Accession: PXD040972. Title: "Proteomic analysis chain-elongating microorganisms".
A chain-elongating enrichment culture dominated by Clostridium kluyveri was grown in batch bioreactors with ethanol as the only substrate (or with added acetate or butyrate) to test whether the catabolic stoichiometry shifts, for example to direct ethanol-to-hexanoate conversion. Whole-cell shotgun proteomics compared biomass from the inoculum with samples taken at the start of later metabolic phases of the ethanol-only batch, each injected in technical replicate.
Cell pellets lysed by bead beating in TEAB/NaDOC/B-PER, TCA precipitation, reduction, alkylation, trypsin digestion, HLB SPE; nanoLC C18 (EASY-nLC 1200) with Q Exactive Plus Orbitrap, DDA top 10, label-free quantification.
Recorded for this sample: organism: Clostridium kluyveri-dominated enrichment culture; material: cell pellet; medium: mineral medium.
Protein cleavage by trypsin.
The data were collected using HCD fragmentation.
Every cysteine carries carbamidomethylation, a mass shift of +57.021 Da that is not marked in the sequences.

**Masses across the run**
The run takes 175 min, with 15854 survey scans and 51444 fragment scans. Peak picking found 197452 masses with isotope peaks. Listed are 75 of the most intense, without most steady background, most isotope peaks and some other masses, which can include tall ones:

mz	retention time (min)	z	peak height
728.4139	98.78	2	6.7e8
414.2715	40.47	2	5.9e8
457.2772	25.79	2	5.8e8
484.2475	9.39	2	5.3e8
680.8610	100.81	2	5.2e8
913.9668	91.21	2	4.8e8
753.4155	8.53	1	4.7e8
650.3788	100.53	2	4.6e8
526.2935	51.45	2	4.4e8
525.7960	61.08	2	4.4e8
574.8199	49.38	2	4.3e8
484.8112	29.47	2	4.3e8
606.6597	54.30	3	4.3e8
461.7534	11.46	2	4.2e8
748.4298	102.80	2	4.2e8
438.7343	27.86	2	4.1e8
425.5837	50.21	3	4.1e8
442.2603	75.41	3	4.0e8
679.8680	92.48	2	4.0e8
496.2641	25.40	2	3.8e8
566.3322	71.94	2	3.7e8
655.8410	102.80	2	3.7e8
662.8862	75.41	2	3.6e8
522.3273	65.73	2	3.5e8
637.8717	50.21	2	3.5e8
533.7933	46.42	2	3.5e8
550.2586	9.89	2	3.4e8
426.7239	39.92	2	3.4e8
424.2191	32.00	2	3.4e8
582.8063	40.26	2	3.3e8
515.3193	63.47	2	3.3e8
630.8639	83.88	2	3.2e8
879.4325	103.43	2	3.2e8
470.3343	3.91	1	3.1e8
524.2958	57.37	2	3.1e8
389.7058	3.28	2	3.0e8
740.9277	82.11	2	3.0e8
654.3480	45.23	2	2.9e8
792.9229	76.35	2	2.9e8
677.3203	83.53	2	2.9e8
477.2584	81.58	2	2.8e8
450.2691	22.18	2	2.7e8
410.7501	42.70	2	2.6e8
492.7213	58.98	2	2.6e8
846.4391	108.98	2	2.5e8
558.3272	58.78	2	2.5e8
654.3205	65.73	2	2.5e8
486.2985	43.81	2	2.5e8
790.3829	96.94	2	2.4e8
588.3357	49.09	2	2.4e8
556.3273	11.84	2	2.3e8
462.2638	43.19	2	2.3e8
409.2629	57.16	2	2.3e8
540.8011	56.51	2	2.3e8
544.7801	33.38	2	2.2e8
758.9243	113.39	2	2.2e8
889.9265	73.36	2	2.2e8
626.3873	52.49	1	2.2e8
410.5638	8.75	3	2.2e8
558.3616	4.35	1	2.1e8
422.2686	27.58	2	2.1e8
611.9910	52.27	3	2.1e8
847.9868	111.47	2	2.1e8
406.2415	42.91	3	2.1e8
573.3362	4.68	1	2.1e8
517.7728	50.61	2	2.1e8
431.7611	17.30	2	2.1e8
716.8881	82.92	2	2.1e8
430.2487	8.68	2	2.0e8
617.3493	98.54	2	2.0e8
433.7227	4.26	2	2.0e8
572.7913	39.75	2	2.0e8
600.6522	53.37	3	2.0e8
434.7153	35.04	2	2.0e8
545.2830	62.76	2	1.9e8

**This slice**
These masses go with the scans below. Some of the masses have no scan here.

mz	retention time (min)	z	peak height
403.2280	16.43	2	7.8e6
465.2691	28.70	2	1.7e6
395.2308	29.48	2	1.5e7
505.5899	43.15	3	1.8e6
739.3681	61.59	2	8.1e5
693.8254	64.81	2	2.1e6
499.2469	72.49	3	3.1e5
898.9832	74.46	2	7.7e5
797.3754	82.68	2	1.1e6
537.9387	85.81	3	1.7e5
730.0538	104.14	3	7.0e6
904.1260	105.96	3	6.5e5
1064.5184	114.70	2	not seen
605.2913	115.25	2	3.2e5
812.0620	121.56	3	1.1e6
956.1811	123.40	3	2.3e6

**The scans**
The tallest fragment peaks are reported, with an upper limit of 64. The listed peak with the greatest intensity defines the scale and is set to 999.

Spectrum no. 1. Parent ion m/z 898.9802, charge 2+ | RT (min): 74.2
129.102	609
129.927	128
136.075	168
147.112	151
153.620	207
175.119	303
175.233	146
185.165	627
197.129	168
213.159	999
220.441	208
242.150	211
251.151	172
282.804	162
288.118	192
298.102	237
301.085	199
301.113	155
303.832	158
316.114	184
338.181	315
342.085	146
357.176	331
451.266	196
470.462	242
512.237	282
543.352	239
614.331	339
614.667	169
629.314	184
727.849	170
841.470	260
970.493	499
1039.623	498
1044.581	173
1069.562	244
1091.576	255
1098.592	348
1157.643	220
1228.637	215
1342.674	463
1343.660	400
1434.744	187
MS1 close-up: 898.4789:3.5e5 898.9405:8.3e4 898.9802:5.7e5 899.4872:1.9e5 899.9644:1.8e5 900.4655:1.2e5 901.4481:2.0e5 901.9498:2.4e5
Putative peptide: VLIQDEKENLYIYR via the M+1 peak [0.95]
Assignments: 213.159 [b2], 185.165 [a2], 970.493 [y7], 1342.674 [y10], 1098.592 [y8], 614.331 [y4], 357.176 [int(IQD)], 338.181 [y2], 175.119 [y1], 841.470 [y6], 1069.562 [b9], 242.150 [int(IQ)], 451.266 [y3], 136.075 [immonium Y]

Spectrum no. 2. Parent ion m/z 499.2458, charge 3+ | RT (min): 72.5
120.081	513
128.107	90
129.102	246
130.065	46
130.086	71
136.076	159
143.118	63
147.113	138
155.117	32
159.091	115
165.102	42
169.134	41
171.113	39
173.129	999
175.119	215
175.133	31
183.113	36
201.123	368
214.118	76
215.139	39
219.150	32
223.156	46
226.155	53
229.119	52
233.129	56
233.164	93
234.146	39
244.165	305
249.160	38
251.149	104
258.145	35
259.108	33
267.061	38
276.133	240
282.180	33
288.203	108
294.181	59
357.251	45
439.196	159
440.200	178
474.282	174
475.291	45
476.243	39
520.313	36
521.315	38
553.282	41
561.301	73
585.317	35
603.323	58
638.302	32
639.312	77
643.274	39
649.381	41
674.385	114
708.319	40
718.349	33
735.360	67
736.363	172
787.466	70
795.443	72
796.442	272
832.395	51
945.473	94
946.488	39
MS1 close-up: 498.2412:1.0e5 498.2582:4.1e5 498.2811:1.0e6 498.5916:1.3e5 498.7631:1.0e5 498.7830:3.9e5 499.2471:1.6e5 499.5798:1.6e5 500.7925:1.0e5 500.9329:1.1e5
Putative peptide: NGELHLNDEWIR [0.99]
Assignments: 276.133 [b5++], 175.119 [y1], 474.282 [y3], 159.091 [immonium W], 288.203 [y2], 945.473 [y7], 603.323 [y4], 832.395 [y6], 585.317 [y4-H2O], 718.349 [y5]

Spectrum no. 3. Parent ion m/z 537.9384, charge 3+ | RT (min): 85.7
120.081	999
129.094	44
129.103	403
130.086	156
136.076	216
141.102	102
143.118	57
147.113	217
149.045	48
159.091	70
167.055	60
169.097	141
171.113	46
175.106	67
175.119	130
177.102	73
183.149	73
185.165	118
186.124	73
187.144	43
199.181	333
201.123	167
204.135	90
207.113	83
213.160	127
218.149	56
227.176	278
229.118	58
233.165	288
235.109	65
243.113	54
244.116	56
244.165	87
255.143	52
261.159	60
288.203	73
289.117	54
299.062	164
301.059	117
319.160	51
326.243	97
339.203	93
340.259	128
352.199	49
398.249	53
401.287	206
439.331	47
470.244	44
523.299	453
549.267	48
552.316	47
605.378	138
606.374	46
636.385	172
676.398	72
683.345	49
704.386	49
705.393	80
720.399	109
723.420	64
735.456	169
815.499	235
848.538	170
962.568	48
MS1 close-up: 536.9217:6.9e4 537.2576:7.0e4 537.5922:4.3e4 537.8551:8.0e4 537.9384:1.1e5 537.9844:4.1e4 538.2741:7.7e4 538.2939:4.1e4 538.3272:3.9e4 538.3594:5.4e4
Putative peptide: GKSFEVDEDGFLLR [0.99]
Assignments: 120.081 [immonium F], 401.287 [y3], 169.097 [b2-NH3], 605.378 [y5], 175.119 [y1], 720.399 [y6], 186.124 [b2], 288.203 [y2], 255.143 [b3-H2O], 549.267 [b5]

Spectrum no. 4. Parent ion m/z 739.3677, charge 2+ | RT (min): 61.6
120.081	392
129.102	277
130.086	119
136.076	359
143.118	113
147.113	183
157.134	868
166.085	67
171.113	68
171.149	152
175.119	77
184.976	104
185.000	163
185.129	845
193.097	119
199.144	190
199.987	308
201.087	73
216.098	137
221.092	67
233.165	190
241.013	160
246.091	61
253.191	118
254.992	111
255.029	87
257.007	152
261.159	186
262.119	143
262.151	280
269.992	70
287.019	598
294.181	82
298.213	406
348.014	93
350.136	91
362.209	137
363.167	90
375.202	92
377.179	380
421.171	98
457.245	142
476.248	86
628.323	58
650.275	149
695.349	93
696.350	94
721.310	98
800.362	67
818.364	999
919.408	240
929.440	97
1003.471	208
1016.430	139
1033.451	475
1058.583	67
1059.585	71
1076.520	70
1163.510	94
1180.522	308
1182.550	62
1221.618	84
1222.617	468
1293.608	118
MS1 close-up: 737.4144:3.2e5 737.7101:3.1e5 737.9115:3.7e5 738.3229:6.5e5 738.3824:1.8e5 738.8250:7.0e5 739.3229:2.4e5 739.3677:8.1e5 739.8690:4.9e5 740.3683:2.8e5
Putative peptide: AILFNTPAGTDDRS [0.99]
Assignments: 818.364 [y8], 157.134 [a2], 185.129 [b2], 1033.451 [y10], 298.213 [b3], 120.081 [immonium F], 377.179 [y3], 1180.522 [y11], 262.151 [y2], 919.408 [y9], 233.165 [int(LF-CO)], 261.159 [int(LF)], 650.275 [y6], 262.119 [int(FN)], 1016.430 [y10-NH3], 216.098 [int(NT)], 1293.608 [y12], 721.310 [y7], 375.202 [int(LFN)], 363.167 [int(FNT)], 476.248 [int(LFNT)]

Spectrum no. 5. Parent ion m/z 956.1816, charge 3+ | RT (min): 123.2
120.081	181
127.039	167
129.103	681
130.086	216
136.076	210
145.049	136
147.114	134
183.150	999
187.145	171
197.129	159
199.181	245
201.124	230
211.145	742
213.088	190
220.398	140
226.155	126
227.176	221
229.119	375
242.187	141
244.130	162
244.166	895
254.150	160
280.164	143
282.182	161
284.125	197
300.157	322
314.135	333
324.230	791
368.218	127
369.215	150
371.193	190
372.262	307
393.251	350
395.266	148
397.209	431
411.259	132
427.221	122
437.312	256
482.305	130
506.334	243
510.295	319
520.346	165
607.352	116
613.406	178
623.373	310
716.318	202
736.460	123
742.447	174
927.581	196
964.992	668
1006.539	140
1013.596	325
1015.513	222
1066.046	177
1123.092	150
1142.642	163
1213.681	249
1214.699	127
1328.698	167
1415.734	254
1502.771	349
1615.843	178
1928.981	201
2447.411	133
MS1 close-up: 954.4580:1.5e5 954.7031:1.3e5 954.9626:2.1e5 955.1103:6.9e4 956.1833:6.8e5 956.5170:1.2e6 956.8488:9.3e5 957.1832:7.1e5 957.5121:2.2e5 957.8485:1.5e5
Putative peptide: LDAPILLTTPDTLSSDAESAIEQLKPK [0.99]
Assignments: 183.150 [int(PI-CO)], 244.166 [y2], 324.230 [int(PIL)], 211.145 [int(PI)], 129.103 [y1-H2O], 964.992 [y18++], 397.209 [b4], 229.119 [b2], 1502.771 [y14], 314.135 [int(TPD)], 1013.596 [y9], 300.157 [b3], 510.295 [b5], 623.373 [b6], 372.262 [y3], 437.312 [int(PILL)], 1415.734 [y13], 1213.681 [y11], 199.181 [int(IL-CO)], 201.124 [a2], 1015.513 [y19++], 227.176 [int(IL)], 130.086 [y1-NH3], 1928.981 [y18], 284.125 [int(DAP)], 213.088 [int(PD)], 371.193 [int(IEQ)], 613.406 [y5], 1615.843 [y15], 1066.046 [y20++], 742.447 [y6], 1328.698 [y12], 1142.642 [y10], 282.182 [int(API)], 369.215 [a4], 395.266 [int(APIL)], 242.187 [int(LK)], 147.114 [y1], 226.155 [y2-H2O], 736.460 [b7], 427.221 [int(PDTL)], 607.352 [y11++]

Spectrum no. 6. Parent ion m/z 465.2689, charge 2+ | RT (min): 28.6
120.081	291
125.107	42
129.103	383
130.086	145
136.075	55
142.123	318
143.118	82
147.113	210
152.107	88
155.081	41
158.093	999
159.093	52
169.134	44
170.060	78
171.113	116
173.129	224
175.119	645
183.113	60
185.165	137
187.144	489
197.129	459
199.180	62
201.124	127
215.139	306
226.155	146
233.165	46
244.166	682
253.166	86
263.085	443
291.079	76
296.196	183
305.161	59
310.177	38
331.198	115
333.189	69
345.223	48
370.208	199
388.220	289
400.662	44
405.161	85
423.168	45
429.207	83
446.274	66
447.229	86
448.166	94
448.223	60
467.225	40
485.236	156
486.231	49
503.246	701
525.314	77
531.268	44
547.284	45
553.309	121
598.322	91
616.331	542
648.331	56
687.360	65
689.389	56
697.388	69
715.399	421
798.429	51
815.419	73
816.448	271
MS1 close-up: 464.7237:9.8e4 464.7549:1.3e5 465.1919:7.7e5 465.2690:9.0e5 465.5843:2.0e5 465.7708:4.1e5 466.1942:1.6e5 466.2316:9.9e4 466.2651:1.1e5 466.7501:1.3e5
Putative peptide: ITVIN(deam)GSPK [0.99]
Assignments: 503.246 [y5], 244.166 [y2], 616.331 [y6], 187.144 [a2], 197.129 [b2-H2O], 715.399 [y7], 129.103 [y1-H2O], 215.139 [b2], 388.220 [y4], 816.448 [y8], 173.129 [int(TV-CO)], 147.113 [y1], 370.208 [y4-H2O], 296.196 [b3-H2O], 485.236 [y5-H2O], 226.155 [y2-H2O], 130.086 [y1-NH3], 201.124 [int(TV)], 331.198 [y3], 598.322 [y6-H2O], 697.388 [y7-H2O], 183.113 [int(TV-H2O)], 798.429 [y8-H2O]

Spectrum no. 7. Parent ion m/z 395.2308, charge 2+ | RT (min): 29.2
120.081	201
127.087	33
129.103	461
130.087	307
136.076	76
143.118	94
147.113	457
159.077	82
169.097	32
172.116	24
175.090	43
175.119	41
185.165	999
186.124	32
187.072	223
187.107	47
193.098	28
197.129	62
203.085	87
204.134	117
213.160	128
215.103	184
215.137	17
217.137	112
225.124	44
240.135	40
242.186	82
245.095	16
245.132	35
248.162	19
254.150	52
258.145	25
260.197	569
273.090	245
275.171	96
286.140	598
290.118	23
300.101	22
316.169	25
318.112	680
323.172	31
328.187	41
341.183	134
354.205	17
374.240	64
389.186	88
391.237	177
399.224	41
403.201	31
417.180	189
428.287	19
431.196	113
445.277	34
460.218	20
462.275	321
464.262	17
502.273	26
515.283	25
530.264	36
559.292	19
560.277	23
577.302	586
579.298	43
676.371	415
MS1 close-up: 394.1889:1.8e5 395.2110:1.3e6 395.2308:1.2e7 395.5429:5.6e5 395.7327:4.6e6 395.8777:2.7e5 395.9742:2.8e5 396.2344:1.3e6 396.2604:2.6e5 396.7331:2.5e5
Putative peptide: LVDAMIK [0.45]; alternatively IVDAMIK [0.45]
Assignments (best match): 185.165 [a2], 318.112 [int(DAM)], 286.140 [int(VDA)], 577.302 [y5], 260.197 [y2], 129.103 [y1-H2O], 147.113 [y1], 676.371 [y6], 462.275 [y4], 130.087 [y1-NH3], 187.072 [int(DA)], 417.180 [int(VDAM)], 215.103 [int(VD)], 391.237 [y3], 213.160 [b2], 431.196 [int(DAMI)], 217.137 [int(MI-CO)], 203.085 [int(AM)], 159.077 [int(DA-CO)], 242.186 [y2-H2O], 187.107 [int(VD-CO)], 175.090 [int(AM-CO)], 399.224 [b4], 328.187 [b3], 530.264 [b5], 245.132 [int(MI)], 502.273 [a5], 316.169 [int(AMI)], 560.277 [y5-NH3], 559.292 [y5-H2O]

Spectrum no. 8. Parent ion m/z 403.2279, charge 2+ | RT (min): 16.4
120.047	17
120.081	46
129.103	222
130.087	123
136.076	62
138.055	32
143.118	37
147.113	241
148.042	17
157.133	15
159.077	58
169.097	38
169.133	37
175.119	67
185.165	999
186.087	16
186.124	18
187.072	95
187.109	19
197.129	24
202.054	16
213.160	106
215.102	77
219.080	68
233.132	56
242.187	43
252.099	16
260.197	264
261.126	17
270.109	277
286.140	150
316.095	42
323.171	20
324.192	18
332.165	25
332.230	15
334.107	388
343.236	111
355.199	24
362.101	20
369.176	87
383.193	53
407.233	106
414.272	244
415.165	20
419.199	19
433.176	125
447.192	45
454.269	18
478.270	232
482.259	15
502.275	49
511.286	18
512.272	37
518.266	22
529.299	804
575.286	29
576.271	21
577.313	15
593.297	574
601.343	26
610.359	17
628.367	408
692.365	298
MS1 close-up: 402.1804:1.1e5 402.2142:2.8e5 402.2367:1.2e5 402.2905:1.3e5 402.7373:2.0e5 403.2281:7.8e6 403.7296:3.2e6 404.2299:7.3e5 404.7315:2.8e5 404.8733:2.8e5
Putative peptide: LVDAM(ox)IK [0.45]; alternatively IVDAM(ox)IK [0.45]
Assignments (best match): 185.165 [a2], 529.299 [y5-CH4SO], 593.297 [y5], 628.367 [y6-CH4SO], 334.107 [int(DAM(ox))], 692.365 [y6], 260.197 [y2], 414.272 [y4-CH4SO], 147.113 [y1], 478.270 [y4], 129.103 [y1-H2O], 286.140 [int(VDA)], 433.176 [int(VDAM(ox))], 130.087 [y1-NH3], 343.236 [y3-CH4SO], 407.233 [y3], 213.160 [b2], 187.072 [int(DA)], 215.102 [int(VD)], 219.080 [int(AM(ox))], 159.077 [int(DA-CO)], 233.132 [int(M(ox)I-CO)], 447.192 [int(DAM(ox)I)], 242.187 [y2-H2O], 575.286 [y5-H2O], 332.165 [int(AM(ox)I)], 576.271 [y5-NH3], 187.109 [int(VD-CO)], 261.126 [int(M(ox)I)], 482.259 [b5-CH4SO]

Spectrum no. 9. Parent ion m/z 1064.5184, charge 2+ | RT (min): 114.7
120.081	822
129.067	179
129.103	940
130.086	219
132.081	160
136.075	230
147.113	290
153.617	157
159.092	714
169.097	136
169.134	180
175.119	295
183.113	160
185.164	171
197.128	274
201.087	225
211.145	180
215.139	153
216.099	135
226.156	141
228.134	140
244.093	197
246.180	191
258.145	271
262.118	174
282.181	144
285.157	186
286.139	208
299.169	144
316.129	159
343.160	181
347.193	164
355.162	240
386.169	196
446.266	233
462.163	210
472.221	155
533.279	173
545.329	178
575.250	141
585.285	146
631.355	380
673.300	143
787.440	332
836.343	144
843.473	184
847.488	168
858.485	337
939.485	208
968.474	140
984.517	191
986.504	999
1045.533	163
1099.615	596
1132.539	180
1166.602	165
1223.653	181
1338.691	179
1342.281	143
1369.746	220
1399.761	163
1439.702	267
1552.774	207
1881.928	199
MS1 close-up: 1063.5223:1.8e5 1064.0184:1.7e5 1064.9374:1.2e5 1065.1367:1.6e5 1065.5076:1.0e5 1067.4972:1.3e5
Putative peptide: GASDMILTDDN(deam)FSTIVEAVK via the M+1 peak [0.75]
Assignments: 129.103 [y1-H2O], 120.081 [immonium F], 147.113 [y1], 1439.702 [y13], 446.266 [y4], 130.086 [y1-NH3], 462.163 [b5], 1552.774 [y14], 246.180 [y2], 129.067 [b2], 545.329 [y5], 575.250 [b6], 216.099 [b3]

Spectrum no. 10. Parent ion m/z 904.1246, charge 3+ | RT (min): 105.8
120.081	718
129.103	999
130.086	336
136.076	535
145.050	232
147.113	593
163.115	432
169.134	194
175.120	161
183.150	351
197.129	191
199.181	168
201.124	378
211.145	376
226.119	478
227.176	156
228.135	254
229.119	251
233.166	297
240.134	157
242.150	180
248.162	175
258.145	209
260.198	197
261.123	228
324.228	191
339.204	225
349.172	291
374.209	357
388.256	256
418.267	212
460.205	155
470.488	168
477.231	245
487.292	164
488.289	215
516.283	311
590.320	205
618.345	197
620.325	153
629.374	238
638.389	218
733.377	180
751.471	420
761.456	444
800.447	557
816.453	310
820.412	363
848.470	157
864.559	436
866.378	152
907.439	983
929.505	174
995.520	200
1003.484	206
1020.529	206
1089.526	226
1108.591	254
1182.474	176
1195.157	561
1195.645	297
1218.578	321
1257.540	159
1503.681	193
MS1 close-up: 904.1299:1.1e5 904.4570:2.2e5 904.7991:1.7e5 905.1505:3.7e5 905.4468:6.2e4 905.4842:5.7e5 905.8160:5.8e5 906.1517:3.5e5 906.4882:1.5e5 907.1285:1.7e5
Putative peptide: LNTKVEYFIVN(deam)GLECEPLLQSDK [0.90]
Assignments: 129.103 [y1-H2O], 120.081 [immonium F], 147.113 [y1], 800.447 [y7], 136.076 [immonium Y], 130.086 [y1-NH3], 1218.578 [y10], 349.172 [y3], 228.135 [b2], 1108.591 [b9], 477.231 [y4], 1089.526 [y9], 590.320 [y5], 995.520 [b8], 1503.681 [y13], 324.228 [int(PLL)], 929.505 [y8], 460.205 [y4-NH3]

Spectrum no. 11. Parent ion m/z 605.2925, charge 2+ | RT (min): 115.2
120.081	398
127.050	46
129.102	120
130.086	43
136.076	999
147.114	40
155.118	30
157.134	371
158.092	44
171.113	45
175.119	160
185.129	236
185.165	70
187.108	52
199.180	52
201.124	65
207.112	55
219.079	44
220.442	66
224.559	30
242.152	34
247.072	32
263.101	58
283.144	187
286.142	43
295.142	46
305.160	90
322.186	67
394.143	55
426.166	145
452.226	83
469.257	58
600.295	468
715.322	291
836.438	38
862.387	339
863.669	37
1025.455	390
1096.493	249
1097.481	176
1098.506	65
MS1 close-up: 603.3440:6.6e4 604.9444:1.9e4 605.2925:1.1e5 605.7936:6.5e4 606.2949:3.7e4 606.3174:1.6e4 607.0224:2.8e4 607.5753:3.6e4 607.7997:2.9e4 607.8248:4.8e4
Putative peptide: IAYFDMFFR [0.99]
Assignments: 136.076 [immonium Y], 600.295 [y4], 120.081 [immonium F], 1025.455 [y7], 157.134 [a2], 862.387 [y6], 715.322 [y5], 1096.493 [y8], 185.129 [b2], 175.119 [y1], 426.166 [int(YFD)], 305.160 [y2-NH3], 452.226 [y3-NH3], 322.186 [y2], 263.101 [int(FD)], 469.257 [y3], 394.143 [int(FDM)], 295.142 [int(FF)], 158.092 [y1-NH3]

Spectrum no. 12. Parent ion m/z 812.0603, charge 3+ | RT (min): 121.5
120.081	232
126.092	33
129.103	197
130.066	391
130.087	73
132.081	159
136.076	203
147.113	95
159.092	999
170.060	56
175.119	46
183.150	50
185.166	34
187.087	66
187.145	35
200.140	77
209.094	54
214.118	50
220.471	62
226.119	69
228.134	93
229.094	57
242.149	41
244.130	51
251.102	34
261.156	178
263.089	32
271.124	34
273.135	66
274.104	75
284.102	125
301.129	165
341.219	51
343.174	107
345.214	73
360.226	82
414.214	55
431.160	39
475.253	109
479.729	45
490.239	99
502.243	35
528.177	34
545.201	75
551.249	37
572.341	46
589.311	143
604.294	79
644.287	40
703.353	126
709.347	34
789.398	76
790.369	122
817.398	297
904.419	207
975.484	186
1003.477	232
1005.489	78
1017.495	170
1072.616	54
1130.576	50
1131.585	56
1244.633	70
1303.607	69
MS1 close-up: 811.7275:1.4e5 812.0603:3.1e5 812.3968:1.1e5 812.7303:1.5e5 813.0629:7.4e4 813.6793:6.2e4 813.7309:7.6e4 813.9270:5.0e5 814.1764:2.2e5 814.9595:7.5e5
Putative peptide: RADFVNNWWNLINWEDVNK via the M+1 peak [0.99]
Assignments: 159.092 [immonium W], 817.398 [b7], 1003.477 [b8], 120.081 [immonium F], 904.419 [y7], 129.103 [y1-H2O], 975.484 [a8], 261.156 [y2], 1017.495 [y8], 301.129 [int(NW)], 589.311 [b5], 703.353 [b6], 790.369 [y6], 475.253 [y4], 343.174 [b3], 490.239 [b4], 147.113 [y1], 228.134 [int(NL)], 360.226 [y3], 604.294 [y5], 200.140 [int(NL-CO)], 789.398 [a7], 545.201 [int(NWED)], 130.087 [y1-NH3], 1244.633 [y10], 1303.607 [b10], 273.135 [int(NW-CO)], 229.094 [int(NN)], 1131.585 [y9 isotope], 414.214 [int(WNL)], 244.130 [y2-NH3], 341.219 [int(NLI)], 214.118 [int(VN)], 1130.576 [y9], 431.160 [int(WED)], 502.243 [b8++]

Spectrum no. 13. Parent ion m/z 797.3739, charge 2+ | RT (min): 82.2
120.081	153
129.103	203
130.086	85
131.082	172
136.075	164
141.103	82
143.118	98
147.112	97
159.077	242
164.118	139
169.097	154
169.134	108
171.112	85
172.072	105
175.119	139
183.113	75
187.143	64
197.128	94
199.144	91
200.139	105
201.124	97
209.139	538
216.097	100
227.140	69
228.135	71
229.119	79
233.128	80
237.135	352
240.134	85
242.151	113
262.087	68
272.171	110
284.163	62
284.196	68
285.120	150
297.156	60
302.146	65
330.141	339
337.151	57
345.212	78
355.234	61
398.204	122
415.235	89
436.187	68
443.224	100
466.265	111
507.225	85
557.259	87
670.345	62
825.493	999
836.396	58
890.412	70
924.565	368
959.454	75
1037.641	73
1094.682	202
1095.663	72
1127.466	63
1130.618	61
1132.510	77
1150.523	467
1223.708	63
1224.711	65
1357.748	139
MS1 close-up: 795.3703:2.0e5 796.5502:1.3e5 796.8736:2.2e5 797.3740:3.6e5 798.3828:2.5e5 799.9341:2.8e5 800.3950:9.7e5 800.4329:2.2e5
Putative peptide: SAGNIPYTCYFATK via the M+1 peak [0.99]
Assignments: 1150.523 [y9], 330.141 [b4], 159.077 [b2], 129.103 [y1-H2O], 131.082 [a2], 136.075 [immonium Y], 120.081 [immonium F], 466.265 [y4], 216.097 [b3], 443.224 [b5], 147.112 [y1], 130.086 [y1-NH3], 1132.510 [y9-H2O], 890.412 [y7], 302.146 [a4]

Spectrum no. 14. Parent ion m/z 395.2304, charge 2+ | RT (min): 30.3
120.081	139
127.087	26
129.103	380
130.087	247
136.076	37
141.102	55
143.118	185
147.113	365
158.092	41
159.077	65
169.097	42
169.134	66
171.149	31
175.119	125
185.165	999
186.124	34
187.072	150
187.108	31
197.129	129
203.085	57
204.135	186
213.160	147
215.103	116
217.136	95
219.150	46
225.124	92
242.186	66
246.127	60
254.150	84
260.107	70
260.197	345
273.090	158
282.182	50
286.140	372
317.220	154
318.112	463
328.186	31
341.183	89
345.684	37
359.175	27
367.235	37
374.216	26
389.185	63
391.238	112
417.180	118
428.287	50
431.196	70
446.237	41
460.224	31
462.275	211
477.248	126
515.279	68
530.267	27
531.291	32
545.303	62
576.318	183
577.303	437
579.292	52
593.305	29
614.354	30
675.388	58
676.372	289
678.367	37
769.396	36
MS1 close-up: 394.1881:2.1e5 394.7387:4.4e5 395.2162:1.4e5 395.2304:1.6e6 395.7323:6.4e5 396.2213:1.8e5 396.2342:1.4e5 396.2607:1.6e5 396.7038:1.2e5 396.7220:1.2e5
Putative peptide: LVDAMIK [0.45]; alternatively IVDAMIK [0.45]
Assignments (best match): 185.165 [a2], 318.112 [int(DAM)], 577.303 [y5], 129.103 [y1-H2O], 286.140 [int(VDA)], 147.113 [y1], 260.197 [y2], 676.372 [y6], 130.087 [y1-NH3], 462.275 [y4], 213.160 [b2], 417.180 [int(VDAM)], 391.238 [y3], 431.196 [int(DAMI)], 242.186 [y2-H2O], 328.186 [b3], 530.267 [b5], 374.216 [y3-NH3]

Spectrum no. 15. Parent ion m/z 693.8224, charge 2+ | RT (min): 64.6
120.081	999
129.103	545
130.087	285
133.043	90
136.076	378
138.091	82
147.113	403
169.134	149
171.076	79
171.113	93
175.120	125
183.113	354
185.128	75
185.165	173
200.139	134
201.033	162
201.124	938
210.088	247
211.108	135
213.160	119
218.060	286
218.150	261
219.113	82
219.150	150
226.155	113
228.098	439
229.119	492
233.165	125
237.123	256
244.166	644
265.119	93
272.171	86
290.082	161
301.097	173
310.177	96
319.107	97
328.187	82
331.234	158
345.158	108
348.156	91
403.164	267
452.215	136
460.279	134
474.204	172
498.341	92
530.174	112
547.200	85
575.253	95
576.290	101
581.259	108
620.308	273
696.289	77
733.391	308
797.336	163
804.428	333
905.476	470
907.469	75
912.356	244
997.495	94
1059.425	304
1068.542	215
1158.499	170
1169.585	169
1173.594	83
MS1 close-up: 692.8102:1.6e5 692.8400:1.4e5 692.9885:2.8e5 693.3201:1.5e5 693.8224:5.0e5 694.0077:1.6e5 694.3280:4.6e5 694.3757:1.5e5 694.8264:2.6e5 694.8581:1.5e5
Putative peptide: GCTYTALCEIAK [0.99]
Assignments: 201.124 [y2-NH3], 129.103 [y1-H2O], 905.476 [y8], 147.113 [y1], 136.076 [immonium Y], 804.428 [y7], 733.391 [y6], 218.060 [b2], 130.087 [y1-NH3], 620.308 [y5], 403.164 [int(LCE)], 218.150 [y2], 1068.542 [y9], 301.097 [b3-H2O], 474.204 [int(ALCE)], 1169.585 [y10], 331.234 [y3], 460.279 [y4], 200.139 [y2-H2O], 345.158 [int(ALC)], 576.290 [y10-H2O++], 319.107 [b3], 133.043 [immonium C(cam)]

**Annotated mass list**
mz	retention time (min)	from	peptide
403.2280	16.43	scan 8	LVDAM(ox)IK (I or L uncertain)
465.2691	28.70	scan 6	ITVIN(deam)GSPK
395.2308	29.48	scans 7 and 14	LVDAMIK (I or L uncertain)
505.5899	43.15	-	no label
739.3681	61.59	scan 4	AILFNTPAGTDDRS
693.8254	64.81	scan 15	GCTYTALCEIAK
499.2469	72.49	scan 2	NGELHLNDEWIR
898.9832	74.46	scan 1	VLIQDEKENLYIYR via the M+1 peak
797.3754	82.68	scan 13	SAGNIPYTCYFATK via the M+1 peak
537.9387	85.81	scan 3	GKSFEVDEDGFLLR
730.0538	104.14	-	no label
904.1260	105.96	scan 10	LNTKVEYFIVN(deam)GLECEPLLQSDK
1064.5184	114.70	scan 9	GASDMILTDDN(deam)FSTIVEAVK via the M+1 peak (uncertain)
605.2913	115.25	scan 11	IAYFDMFFR
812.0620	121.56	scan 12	RADFVNNWWNLINWEDVNK via the M+1 peak
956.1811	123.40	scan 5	LDAPILLTTPDTLSSDAESAIEQLKPK